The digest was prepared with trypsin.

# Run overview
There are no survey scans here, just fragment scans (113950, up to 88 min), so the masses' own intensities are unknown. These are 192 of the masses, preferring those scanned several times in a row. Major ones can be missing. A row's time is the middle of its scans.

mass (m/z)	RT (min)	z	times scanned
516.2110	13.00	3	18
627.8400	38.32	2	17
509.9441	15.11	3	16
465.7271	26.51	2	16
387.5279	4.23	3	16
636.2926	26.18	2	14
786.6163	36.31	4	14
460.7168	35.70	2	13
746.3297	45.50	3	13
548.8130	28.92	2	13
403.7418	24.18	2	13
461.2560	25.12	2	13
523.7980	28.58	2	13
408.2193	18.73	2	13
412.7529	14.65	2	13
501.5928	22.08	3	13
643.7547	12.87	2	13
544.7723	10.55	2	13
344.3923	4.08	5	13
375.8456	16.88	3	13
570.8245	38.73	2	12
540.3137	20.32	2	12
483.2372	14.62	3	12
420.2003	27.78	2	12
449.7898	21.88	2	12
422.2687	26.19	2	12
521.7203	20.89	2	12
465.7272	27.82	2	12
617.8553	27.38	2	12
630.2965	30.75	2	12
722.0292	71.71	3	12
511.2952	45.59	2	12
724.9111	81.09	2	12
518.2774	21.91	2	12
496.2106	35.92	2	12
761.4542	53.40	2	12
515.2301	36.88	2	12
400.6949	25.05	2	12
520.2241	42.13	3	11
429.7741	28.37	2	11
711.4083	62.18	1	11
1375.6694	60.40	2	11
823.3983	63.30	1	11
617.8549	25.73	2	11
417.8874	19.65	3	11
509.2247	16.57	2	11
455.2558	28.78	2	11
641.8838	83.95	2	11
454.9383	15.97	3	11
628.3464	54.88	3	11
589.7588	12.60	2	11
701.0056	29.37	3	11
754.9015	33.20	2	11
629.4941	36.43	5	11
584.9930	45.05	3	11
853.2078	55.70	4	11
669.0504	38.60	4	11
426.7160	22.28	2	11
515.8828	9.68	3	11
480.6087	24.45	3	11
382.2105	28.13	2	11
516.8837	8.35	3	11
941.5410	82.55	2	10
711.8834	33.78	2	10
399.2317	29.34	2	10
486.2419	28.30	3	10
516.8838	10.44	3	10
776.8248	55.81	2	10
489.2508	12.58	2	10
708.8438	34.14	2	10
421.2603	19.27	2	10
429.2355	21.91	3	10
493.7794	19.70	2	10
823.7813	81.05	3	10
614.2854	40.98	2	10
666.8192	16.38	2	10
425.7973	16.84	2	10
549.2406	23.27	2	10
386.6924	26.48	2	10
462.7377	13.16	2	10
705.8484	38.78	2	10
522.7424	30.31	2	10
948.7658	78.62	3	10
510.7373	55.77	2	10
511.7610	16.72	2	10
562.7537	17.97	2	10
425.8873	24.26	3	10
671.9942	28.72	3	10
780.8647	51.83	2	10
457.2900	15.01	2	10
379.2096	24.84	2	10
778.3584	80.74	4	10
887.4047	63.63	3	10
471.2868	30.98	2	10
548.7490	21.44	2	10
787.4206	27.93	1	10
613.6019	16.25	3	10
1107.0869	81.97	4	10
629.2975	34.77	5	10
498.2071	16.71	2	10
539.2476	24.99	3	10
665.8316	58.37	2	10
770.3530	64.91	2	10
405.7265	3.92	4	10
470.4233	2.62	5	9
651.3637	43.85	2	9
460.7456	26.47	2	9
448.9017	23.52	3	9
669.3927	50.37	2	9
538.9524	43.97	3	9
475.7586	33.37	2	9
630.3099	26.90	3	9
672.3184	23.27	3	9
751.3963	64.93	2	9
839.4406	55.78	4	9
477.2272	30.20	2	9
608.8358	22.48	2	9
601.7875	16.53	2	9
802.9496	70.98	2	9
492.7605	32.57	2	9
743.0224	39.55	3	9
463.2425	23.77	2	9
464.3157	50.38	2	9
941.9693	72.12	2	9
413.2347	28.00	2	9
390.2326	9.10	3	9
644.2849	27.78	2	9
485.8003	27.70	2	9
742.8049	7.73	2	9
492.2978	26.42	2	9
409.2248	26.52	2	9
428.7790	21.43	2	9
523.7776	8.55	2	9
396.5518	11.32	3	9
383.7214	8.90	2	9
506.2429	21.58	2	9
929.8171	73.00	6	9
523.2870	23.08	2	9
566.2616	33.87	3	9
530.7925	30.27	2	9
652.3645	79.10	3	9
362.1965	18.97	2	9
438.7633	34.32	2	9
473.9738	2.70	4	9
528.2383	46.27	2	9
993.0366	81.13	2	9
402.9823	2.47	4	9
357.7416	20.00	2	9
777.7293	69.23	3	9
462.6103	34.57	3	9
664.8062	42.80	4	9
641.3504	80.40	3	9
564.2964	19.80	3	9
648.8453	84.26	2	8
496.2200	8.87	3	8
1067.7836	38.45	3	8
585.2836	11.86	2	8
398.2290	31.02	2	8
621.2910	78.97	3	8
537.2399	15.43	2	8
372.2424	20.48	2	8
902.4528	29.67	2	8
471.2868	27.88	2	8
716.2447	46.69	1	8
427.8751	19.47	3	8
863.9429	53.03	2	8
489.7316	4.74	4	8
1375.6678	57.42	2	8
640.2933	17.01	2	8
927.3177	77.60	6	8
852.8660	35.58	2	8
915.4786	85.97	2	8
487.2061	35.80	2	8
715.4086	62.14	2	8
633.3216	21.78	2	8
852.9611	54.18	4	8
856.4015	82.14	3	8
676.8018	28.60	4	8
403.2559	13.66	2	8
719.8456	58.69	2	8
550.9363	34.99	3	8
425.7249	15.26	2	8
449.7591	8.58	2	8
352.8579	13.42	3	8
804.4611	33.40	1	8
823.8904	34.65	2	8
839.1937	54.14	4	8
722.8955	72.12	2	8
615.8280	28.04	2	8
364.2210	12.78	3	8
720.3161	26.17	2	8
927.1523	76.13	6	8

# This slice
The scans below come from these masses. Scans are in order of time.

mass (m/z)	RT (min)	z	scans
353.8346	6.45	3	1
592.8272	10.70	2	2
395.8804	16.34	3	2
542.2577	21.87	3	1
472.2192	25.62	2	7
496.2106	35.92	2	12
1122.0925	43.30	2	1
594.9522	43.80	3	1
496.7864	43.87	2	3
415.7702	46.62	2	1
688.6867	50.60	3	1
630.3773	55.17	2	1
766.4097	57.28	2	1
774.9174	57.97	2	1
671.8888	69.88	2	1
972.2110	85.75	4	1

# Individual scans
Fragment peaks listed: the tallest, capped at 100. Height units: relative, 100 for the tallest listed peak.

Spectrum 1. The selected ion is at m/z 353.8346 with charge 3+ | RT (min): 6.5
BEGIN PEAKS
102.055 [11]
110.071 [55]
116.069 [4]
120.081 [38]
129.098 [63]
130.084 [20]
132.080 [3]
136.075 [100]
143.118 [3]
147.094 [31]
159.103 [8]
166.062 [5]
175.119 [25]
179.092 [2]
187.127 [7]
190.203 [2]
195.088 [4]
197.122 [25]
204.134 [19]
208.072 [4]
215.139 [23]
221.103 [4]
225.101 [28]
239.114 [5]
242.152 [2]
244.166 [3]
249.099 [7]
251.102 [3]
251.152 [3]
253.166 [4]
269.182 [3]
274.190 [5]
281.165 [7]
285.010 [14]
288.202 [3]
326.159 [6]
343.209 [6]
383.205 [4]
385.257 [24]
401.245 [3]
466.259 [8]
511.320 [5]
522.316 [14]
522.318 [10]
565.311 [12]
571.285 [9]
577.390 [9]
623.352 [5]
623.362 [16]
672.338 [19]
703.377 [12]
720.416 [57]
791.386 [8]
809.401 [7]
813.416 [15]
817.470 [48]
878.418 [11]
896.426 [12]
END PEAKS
Leading candidate: YSHTYGFGK (fair, 75%)
Identified fragments: 110.071 is imm(H); 120.081 is imm(F); 130.084 is y1-NH3; 136.075 is imm(Y); 204.134 is y2; 251.102 is b2; 571.285 is y5; 672.338 is y6; 791.386 is y7-H2O; 809.401 is y7; 878.418 is y8-H2O; 896.426 is y8

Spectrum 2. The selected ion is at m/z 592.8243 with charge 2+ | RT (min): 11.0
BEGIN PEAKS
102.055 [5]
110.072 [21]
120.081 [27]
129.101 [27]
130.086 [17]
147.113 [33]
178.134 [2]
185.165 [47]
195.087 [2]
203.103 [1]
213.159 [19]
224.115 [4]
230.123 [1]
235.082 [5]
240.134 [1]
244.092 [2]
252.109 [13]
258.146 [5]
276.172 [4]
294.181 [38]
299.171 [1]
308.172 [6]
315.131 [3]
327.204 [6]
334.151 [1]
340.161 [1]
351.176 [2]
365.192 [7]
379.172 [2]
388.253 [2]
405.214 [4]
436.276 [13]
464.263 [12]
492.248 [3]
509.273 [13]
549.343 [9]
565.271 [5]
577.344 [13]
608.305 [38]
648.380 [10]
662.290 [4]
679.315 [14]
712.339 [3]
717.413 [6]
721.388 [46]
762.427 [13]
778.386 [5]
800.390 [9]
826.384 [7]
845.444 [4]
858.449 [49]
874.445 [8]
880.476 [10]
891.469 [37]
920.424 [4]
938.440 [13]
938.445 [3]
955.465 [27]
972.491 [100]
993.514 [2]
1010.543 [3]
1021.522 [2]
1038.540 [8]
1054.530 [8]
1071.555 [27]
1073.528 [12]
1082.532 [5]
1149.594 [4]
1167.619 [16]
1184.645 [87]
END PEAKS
Leading candidate: LVNHLANEFK (firm, 99%)
Identified fragments: 102.055 is imm(E); 110.072 is imm(H); 120.081 is imm(F); 129.101 is y1-H2O; 130.086 is y1-NH3; 147.113 is y1; 185.165 is a2; 213.159 is b2; 224.115 is NH-CO internal; 244.092 is NE internal; 252.109 is NH internal; 276.172 is y2-H2O; 294.181 is y2; 299.171 is LAN internal; 315.131 is ANE internal; 327.204 is b3; 351.176 is VNH internal; 365.192 is NHL internal; 405.214 is y3-H2O; 464.263 is b4; 577.344 is b5; 608.305 is y5; 648.380 is b6; 721.388 is y6; 762.427 is b7; 858.449 is y7; 874.445 is b8-NH3; 891.469 is b8; 955.465 is y8-NH3; 972.491 is y8; 1010.543 is a9; 1021.522 is b9-NH3; 1038.540 is b9; 1054.530 is y9-NH3; 1071.555 is y9; 1184.645 is p

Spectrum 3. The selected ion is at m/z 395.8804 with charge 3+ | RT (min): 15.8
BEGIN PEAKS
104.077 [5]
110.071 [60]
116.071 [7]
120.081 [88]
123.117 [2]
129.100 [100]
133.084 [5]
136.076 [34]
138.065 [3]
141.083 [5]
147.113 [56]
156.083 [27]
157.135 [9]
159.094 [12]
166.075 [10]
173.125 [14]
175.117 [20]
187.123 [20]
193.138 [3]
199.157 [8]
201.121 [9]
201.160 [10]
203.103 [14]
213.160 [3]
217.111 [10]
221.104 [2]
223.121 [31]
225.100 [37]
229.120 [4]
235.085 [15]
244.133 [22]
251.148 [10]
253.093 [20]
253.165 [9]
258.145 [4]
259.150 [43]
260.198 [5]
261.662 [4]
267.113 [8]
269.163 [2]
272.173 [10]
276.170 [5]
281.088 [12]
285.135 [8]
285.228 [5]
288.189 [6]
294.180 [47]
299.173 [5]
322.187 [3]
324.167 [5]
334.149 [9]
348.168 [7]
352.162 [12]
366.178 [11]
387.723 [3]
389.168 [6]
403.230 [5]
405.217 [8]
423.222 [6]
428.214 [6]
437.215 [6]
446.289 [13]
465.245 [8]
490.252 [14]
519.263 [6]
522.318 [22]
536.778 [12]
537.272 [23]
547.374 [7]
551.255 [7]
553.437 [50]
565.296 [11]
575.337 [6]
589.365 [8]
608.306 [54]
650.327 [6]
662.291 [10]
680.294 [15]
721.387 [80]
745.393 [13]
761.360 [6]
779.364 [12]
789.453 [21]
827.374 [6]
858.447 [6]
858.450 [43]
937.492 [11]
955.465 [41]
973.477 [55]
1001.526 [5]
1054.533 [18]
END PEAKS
Relative to scan 2, this peptide measures about 0.99 Da heavier. The peaks in common include that scan's b2, y1, y2, y5, y6 and y7. Shifted by that mass: scan 2's b4 to 465.245, y8 to 973.477.
Leading candidate: LVN[+0.9840]HLANEFK (firm, 99%)
Identified fragments: 110.071 is imm(H); 120.081 is imm(F); 147.113 is y1; 213.160 is b2; 276.170 is y2-H2O; 294.180 is y2; 299.173 is LAN internal; 322.187 is HLA internal; 352.162 is VN[+0.9840]H internal; 366.178 is N[+0.9840]HL internal; 405.217 is y3-H2O; 423.222 is y3; 428.214 is LANE internal; 437.215 is N[+0.9840]HLA internal; 465.245 is b4; 519.263 is y4-H2O; 536.778 is y9++; 537.272 is y4; 608.306 is y5; 721.387 is y6; 745.393 is b7-H2O; 858.447 is y7; 955.465 is y8-H2O; 973.477 is y8; 1054.533 is y9-H2O

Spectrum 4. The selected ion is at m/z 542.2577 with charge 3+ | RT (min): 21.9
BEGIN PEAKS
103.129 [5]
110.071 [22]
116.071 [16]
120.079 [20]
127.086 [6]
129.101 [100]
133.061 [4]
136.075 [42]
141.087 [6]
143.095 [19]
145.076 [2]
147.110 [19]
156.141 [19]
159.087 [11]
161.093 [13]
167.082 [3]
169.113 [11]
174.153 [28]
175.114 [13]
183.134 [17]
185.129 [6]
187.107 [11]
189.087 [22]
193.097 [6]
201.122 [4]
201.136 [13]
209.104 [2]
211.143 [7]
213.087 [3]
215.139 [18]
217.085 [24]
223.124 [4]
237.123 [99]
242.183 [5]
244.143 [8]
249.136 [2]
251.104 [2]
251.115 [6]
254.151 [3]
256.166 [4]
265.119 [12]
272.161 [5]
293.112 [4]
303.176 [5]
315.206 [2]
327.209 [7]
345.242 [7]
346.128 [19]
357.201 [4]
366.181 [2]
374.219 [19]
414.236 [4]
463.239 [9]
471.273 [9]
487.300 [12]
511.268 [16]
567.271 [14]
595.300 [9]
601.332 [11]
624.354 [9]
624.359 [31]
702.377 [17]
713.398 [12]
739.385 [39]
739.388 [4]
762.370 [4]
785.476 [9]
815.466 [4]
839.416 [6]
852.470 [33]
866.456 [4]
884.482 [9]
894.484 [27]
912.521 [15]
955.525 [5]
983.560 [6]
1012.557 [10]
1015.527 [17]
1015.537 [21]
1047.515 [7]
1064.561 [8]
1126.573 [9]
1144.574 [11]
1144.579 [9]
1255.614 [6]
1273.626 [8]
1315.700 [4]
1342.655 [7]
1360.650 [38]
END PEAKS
Leading candidate: TYSEEYLDHIAQR (firm, 99%)
Identified fragments: 110.071 is imm(H); 136.075 is imm(Y); 237.123 is a2; 265.119 is b2; 303.176 is y2; 346.128 is SEE internal; 366.181 is LDH internal; 374.219 is y3; 487.300 is y4; 624.359 is y5; 739.385 is y6; 762.370 is y12++; 852.470 is y7; 1015.537 is y8; 1126.573 is y9-H2O; 1144.574 is y9; 1255.614 is y10-H2O; 1273.626 is y10; 1342.655 is y11-H2O; 1360.650 is y11

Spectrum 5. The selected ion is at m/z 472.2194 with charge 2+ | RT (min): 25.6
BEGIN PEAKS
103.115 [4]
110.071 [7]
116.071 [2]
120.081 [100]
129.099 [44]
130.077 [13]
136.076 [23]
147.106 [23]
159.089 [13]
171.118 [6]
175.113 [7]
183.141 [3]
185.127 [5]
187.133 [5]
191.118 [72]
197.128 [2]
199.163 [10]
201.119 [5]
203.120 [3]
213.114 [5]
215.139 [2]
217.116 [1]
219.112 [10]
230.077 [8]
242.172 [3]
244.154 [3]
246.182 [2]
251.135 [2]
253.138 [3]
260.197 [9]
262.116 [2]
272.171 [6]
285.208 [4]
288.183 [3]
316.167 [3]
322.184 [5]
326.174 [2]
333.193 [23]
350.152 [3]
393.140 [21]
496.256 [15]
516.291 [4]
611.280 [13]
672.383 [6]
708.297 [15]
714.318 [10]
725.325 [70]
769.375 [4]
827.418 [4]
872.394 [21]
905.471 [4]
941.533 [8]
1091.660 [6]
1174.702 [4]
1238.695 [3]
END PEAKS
Leading candidate: AFNDYWK (firm, 99%)
Identified fragments: 120.081 is imm(F); 136.076 is imm(Y); 159.089 is imm(W); 191.118 is a2; 219.112 is b2; 230.077 is ND internal; 262.116 is FN internal; 316.167 is y2-NH3; 333.193 is y2; 350.152 is YW internal; 393.140 is NDY internal; 496.256 is y3; 611.280 is y4; 708.297 is y5-NH3; 725.325 is y5; 872.394 is y6

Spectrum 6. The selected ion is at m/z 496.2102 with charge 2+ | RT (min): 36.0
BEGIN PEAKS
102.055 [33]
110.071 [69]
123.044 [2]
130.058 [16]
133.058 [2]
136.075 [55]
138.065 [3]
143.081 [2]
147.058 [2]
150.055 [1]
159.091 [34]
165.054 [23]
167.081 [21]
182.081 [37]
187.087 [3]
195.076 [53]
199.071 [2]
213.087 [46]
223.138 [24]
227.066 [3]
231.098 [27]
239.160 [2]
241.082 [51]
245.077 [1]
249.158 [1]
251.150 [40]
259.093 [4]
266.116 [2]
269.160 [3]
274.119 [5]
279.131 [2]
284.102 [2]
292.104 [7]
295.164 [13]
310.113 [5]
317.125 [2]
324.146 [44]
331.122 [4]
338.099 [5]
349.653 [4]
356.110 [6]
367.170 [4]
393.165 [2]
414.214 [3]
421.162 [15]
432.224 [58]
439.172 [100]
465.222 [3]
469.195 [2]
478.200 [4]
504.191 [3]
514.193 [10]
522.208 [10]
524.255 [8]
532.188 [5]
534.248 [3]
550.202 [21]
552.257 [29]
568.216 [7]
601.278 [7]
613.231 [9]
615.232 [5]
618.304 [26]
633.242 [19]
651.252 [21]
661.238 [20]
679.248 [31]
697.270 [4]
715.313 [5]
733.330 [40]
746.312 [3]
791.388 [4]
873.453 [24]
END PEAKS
Leading candidate: EEDWHLY (tentative, 50%); or EEDWHIY (tentative, 50%)
I/L variants: identical fragment masses.
Identified fragments (first sequence): 102.055 is a1; 110.071 is imm(H); 136.075 is imm(Y); 159.091 is imm(W); 182.081 is y1; 227.066 is ED-H2O internal; 231.098 is a2; 241.082 is b2-H2O; 245.077 is ED internal; 251.150 is HL internal; 259.093 is b2; 295.164 is y2; 324.146 is WH internal; 356.110 is b3-H2O; 367.170 is y5++; 414.214 is y3-H2O; 432.224 is y3; 439.172 is DWH internal; 552.257 is DWHL internal; 568.216 is EDWH internal; 618.304 is y4; 679.248 is b5-H2O; 715.313 is y5-H2O; 733.330 is y5

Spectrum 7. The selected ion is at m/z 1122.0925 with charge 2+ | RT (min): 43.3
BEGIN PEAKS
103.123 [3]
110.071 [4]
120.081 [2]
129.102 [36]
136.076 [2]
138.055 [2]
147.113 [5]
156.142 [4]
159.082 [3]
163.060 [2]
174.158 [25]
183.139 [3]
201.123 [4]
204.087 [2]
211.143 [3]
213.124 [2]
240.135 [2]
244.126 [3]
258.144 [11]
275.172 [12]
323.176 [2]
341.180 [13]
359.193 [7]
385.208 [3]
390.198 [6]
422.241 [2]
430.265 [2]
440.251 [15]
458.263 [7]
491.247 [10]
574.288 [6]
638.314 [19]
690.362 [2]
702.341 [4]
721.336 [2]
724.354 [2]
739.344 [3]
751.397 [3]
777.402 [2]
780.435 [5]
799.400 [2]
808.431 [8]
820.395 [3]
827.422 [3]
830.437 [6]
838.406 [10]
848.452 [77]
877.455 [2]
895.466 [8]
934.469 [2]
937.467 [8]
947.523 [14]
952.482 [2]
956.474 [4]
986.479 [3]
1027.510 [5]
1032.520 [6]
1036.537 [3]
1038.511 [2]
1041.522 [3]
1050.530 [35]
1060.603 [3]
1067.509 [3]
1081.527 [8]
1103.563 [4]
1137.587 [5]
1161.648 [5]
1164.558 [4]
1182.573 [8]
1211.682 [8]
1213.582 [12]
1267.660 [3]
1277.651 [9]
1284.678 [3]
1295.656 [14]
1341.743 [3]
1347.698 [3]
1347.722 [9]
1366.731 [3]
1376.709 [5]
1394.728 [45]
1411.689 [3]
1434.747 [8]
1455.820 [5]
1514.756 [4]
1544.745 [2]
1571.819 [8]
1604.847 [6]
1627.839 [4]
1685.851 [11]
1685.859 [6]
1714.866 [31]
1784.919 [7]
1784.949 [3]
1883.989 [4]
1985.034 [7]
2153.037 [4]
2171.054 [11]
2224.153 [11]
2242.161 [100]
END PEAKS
Leading candidate: SAVTVVGGHSGETIVPIFTDQK selected as M+1 (firm, 99%)
Identified fragments: 110.071 is imm(H); 120.081 is imm(F); 129.102 is y1-H2O; 147.113 is y1; 201.123 is VT internal; 211.143 is PI internal; 240.135 is b3-H2O; 258.144 is b3; 275.172 is y2; 341.180 is b4-H2O; 359.193 is b4; 390.198 is y3; 430.265 is a5; 440.251 is b5-H2O; 458.263 is b5; 491.247 is y4; 574.288 is PIFTD internal; 638.314 is y5; 751.397 is y6; 777.402 is y14-H2O++; 780.435 is a9; 808.431 is b9; 830.437 is y7-H2O; 848.452 is y7; 877.455 is b10-H2O; 895.466 is b10; 934.469 is b11-H2O; 947.523 is y8; 952.482 is b11; 1060.603 is y9; 1081.527 is b12; 1161.648 is y10; 1164.558 is b13-H2O; 1182.573 is b13; 1267.660 is a14; 1277.651 is b14-H2O; 1295.656 is b14; 1347.722 is y12; 1366.731 is a15; 1376.709 is b15-H2O; 1394.728 is b15; 1434.747 is y13; 1571.819 is y14; 1685.851 is y16; 1784.919 is y17; 1883.989 is y18; 1985.034 is y19; 2242.161 is p

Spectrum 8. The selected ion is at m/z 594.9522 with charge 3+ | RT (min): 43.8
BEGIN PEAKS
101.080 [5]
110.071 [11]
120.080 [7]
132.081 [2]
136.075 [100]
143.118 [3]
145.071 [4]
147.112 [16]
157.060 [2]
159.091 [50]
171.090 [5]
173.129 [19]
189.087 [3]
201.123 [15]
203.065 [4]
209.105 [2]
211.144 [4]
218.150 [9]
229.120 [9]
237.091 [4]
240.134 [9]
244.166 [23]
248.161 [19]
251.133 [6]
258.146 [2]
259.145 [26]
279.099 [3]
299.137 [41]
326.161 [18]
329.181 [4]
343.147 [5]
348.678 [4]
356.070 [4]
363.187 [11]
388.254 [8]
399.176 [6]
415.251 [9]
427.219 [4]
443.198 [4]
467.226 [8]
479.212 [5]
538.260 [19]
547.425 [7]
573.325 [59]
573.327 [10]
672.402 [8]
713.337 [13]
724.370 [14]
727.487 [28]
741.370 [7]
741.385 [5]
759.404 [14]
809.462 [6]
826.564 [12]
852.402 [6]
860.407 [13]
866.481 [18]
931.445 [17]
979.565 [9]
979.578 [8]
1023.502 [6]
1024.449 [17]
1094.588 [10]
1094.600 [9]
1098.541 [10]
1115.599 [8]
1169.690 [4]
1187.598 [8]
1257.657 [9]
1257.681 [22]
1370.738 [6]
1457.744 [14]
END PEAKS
Leading candidate: TDLHAWQGDWPLDTK (firm, 99%)
Identified fragments: 110.071 is imm(H); 147.112 is y1; 159.091 is imm(W); 189.087 is a2; 248.161 is y2; 363.187 is y3; 427.219 is PLDT internal; 467.226 is b4; 538.260 is b5; 573.325 is y5; 759.404 is y6; 852.402 is b7; 931.445 is y8; 1024.449 is b9

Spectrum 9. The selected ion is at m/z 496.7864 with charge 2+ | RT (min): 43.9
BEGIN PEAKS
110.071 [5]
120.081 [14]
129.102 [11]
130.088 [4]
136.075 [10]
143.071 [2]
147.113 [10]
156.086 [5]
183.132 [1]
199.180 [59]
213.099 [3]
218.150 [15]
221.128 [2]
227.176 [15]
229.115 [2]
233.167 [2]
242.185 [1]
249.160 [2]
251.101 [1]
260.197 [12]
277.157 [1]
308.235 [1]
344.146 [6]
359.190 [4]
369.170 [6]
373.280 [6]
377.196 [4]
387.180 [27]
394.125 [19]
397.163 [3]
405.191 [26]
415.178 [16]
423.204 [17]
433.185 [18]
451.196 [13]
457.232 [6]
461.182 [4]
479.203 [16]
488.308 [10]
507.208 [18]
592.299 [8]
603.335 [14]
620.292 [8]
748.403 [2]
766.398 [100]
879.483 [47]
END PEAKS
Leading candidate: ILYDDLLK (firm, 99%)
Identified fragments: 129.102 is y1-H2O; 130.088 is y1-NH3; 136.075 is imm(Y); 147.113 is y1; 199.180 is a2; 227.176 is b2; 242.185 is y2-H2O; 249.160 is LY-CO internal; 260.197 is y2; 277.157 is LY internal; 344.146 is DDL internal; 373.280 is y3; 394.125 is YDD internal; 457.232 is DDLL internal; 488.308 is y4; 507.208 is LYDD internal; 592.299 is a5; 603.335 is y5; 620.292 is b5; 766.398 is y6; 879.483 is y7

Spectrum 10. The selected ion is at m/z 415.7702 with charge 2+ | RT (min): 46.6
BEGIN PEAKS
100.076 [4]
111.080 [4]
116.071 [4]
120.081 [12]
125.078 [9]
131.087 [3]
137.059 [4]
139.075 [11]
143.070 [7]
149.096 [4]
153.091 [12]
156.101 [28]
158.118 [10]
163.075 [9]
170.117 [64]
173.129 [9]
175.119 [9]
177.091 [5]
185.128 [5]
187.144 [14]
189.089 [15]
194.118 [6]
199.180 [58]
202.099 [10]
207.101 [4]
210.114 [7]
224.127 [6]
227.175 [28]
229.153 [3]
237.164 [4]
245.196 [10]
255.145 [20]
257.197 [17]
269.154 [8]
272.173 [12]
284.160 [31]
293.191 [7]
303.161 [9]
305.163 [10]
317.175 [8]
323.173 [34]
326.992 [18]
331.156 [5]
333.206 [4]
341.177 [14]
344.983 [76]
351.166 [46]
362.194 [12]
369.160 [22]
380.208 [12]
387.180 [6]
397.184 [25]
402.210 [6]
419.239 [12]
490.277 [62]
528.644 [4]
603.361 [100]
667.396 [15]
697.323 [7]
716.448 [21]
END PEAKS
Leading candidate: LLIAFPR selected as M+1 (firm, 98%)
Identified fragments: 120.081 is imm(F); 175.119 is y1; 199.180 is a2; 227.175 is b2; 255.145 is y2-NH3; 272.173 is y2; 402.210 is y3-NH3; 419.239 is y3; 490.277 is y4; 603.361 is y5; 716.448 is y6

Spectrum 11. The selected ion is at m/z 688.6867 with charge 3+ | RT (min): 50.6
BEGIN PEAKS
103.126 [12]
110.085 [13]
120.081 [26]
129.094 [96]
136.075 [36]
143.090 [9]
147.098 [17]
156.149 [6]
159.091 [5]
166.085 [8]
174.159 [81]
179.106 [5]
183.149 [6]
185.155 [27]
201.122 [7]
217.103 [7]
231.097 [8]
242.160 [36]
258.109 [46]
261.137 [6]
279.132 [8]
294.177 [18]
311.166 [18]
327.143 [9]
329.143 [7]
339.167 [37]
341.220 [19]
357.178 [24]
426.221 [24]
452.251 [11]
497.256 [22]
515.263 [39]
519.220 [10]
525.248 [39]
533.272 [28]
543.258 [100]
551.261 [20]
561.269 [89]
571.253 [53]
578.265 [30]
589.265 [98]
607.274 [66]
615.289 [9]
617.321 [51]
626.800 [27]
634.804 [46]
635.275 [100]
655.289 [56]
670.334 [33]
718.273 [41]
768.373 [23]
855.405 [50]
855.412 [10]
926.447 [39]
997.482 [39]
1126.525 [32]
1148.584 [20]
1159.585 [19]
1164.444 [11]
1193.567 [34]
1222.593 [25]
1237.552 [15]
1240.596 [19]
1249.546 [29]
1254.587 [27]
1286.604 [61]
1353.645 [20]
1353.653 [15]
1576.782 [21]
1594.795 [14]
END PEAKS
Leading candidate: EQVIQIVQEAASIGGDHNR (firm, 99%)
Identified fragments: 258.109 is b2; 339.167 is b3-H2O; 341.220 is QVI internal; 357.178 is b3; 426.221 is y3; 452.251 is b4-H2O; 655.289 is y6; 768.373 is y7; 855.405 is y8; 926.447 is y9; 997.482 is y10; 1126.525 is y11; 1237.552 is y12-NH3; 1254.587 is y12; 1353.653 is y13; 1576.782 is y15-H2O; 1594.795 is y15

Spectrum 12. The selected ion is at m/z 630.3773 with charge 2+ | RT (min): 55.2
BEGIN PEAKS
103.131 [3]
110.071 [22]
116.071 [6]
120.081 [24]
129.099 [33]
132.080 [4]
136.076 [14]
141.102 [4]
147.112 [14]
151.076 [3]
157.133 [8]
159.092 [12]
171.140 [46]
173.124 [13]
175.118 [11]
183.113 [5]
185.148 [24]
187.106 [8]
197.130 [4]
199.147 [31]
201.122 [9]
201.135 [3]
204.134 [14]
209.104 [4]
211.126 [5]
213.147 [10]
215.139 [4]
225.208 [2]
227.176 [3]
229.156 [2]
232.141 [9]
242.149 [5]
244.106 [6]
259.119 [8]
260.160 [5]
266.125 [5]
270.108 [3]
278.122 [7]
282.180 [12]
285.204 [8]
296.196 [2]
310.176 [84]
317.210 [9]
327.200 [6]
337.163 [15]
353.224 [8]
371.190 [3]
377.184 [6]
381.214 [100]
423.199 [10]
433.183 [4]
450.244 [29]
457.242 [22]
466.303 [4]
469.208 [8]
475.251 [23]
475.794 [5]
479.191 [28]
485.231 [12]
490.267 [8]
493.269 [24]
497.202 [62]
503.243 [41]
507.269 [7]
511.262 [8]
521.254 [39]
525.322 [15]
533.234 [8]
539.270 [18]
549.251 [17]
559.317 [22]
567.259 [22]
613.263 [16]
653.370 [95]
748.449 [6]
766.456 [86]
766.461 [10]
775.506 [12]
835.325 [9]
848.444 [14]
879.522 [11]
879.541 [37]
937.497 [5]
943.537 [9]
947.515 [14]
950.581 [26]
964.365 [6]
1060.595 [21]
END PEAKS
Leading candidate: [-17.0265]-QVVALLGAHALGK (firm, 99%)
Identified fragments: 110.071 is imm(H); 147.112 is y1; 183.113 is a2; 187.106 is y2-NH3; 204.134 is y2; 242.149 is LGA internal; 266.125 is GAH internal; 282.180 is a3; 310.176 is b3; 337.163 is GAHA internal; 381.214 is b4; 475.794 is y10++; 653.370 is y7; 766.456 is y8; 879.541 is y9; 943.537 is b10; 950.581 is y10

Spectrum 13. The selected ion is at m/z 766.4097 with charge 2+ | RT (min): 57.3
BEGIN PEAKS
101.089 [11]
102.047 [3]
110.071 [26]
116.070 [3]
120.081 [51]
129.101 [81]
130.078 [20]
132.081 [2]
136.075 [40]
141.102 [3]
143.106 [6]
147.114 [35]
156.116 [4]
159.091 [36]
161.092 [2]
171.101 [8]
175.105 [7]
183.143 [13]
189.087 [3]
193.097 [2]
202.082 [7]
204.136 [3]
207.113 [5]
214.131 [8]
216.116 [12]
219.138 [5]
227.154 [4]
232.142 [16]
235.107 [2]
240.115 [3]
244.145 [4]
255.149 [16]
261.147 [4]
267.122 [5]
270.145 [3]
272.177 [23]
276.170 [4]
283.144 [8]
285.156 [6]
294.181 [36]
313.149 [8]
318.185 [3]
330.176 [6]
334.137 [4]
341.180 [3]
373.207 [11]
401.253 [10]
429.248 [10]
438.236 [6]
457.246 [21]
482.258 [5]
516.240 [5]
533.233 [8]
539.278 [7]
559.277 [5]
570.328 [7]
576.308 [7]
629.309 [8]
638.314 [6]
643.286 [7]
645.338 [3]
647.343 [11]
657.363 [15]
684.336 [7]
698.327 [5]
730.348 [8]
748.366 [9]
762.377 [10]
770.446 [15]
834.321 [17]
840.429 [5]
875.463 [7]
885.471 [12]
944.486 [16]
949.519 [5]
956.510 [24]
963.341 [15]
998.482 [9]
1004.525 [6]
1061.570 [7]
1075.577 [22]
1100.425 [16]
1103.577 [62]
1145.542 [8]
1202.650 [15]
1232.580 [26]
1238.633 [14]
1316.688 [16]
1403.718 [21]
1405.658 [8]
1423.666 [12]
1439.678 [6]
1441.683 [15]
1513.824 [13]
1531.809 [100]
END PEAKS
Leading candidate: KSNVFADLSLYFK (firm, 99%)
Identified fragments: 120.081 is imm(F); 129.101 is y1-H2O; 136.075 is imm(Y); 147.114 is y1; 276.170 is y2-H2O; 294.181 is y2; 313.149 is b3-NH3; 330.176 is b3; 334.137 is FAD internal; 401.253 is a4; 429.248 is b4; 438.236 is b8++; 457.246 is y3; 570.328 is y4; 576.308 is b5; 647.343 is b6; 657.363 is y5; 762.377 is b7; 770.446 is y6; 875.463 is b8; 885.471 is y7; 944.486 is b9-H2O; 956.510 is y8; 1075.577 is b10; 1103.577 is y9; 1202.650 is y10; 1238.633 is b11; 1316.688 is y11; 1403.718 is y12; 1531.809 is p

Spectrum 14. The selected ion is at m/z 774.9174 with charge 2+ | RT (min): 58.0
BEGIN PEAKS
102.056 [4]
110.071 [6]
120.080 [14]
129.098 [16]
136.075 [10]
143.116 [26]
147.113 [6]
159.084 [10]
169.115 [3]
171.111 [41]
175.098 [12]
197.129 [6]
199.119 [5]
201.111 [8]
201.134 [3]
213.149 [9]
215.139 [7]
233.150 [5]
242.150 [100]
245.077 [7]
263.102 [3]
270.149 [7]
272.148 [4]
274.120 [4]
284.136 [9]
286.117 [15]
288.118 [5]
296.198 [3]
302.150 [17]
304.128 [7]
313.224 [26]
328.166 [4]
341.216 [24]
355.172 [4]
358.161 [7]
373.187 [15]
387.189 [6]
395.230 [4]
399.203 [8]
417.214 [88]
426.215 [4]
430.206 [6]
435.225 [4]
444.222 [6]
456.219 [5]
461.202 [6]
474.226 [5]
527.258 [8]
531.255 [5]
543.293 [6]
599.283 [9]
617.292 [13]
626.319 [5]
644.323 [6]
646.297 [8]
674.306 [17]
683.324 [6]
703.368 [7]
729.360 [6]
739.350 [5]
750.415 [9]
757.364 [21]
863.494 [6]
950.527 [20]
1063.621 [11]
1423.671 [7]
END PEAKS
Leading candidate: EDLQLSLGNALFTK (good, 90%)
Identified fragments: 102.056 is a1; 120.080 is imm(F); 147.113 is y1; 245.077 is b2; 358.161 is b3; 395.230 is y3; 750.415 is y7; 863.494 is y8; 950.527 is y9; 1063.621 is y10

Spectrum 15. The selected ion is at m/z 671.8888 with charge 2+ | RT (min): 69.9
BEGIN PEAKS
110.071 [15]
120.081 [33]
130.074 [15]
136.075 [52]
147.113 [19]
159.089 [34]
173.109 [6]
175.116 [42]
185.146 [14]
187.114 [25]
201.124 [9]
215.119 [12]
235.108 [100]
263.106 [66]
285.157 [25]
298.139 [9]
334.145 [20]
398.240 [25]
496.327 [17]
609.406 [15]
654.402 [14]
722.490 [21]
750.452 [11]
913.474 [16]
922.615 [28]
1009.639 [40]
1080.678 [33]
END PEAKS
Leading candidate: DFASSLLLHVLK (firm, 99%)
Identified fragments: 110.071 is imm(H); 120.081 is imm(F); 147.113 is y1; 201.124 is SL internal; 235.108 is a2; 263.106 is b2; 334.145 is b3; 496.327 is y4; 609.406 is y5; 722.490 is y6; 922.615 is y8; 1009.639 is y9; 1080.678 is y10

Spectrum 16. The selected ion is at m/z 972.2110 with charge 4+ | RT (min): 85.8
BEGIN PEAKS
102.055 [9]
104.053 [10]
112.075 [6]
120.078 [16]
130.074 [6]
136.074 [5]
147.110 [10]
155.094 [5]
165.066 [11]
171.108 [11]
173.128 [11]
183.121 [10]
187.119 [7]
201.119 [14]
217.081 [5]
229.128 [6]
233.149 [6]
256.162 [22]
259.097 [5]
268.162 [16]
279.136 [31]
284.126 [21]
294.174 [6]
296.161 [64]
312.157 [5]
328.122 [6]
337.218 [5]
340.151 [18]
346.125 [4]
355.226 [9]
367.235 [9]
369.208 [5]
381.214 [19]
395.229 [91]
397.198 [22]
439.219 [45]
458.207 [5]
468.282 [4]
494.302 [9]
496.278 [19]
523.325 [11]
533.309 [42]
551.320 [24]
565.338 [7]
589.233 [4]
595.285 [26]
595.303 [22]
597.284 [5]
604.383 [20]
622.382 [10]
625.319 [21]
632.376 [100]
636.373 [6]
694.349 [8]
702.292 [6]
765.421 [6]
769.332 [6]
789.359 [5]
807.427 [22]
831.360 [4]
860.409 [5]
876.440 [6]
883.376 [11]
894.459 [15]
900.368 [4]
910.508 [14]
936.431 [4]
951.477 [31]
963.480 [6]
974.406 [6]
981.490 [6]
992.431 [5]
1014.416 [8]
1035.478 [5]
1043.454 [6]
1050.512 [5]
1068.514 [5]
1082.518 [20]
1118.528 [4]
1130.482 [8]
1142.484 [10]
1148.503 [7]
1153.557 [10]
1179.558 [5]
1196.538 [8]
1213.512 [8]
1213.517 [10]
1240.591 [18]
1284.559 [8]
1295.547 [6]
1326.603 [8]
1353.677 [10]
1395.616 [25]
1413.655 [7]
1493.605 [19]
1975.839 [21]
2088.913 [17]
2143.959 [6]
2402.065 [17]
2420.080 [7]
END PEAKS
Leading candidate: APEGELGDNMQAAFDEGKDLMVTIISAMGEEAAISFK (firm, 99%)
Identified fragments: 102.055 is imm(E); 104.053 is imm(M); 120.078 is imm(F); 284.126 is PEG internal; 381.214 is y3; 439.219 is y8-NH3++; 494.302 is y4; 565.338 is y5; 597.284 is b6; 636.373 is y6; 765.421 is y7; 769.332 is b8; 876.440 is y8-H2O; 883.376 is b9; 894.459 is y8; 951.477 is y9; 1014.416 is b10; 1082.518 is y10; 1142.484 is b11; 1153.557 is y11; 1213.517 is b12; 1240.591 is y12; 1284.559 is b13; 1353.677 is y13; 1975.839 is b19; 2088.913 is b20; 2402.065 is b23-H2O; 2420.080 is b23

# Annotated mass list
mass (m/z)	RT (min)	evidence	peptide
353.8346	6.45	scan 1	YSHTYGFGK (uncertain)
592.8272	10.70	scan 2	LVNHLANEFK
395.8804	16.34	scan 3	LVN[+0.9840]HLANEFK
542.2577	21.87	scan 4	TYSEEYLDHIAQR
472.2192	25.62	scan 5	AFNDYWK
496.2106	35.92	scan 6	EEDWHLY (I or L uncertain)
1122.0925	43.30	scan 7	SAVTVVGGHSGETIVPIFTDQK selected as M+1
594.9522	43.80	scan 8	TDLHAWQGDWPLDTK
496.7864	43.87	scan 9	ILYDDLLK
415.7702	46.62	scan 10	LLIAFPR selected as M+1
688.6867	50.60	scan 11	EQVIQIVQEAASIGGDHNR
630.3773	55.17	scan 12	[-17.0265]-QVVALLGAHALGK
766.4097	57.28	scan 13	KSNVFADLSLYFK
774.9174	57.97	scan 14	EDLQLSLGNALFTK
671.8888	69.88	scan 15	DFASSLLLHVLK
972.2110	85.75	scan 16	APEGELGDNMQAAFDEGKDLMVTIISAMGEEAAISFK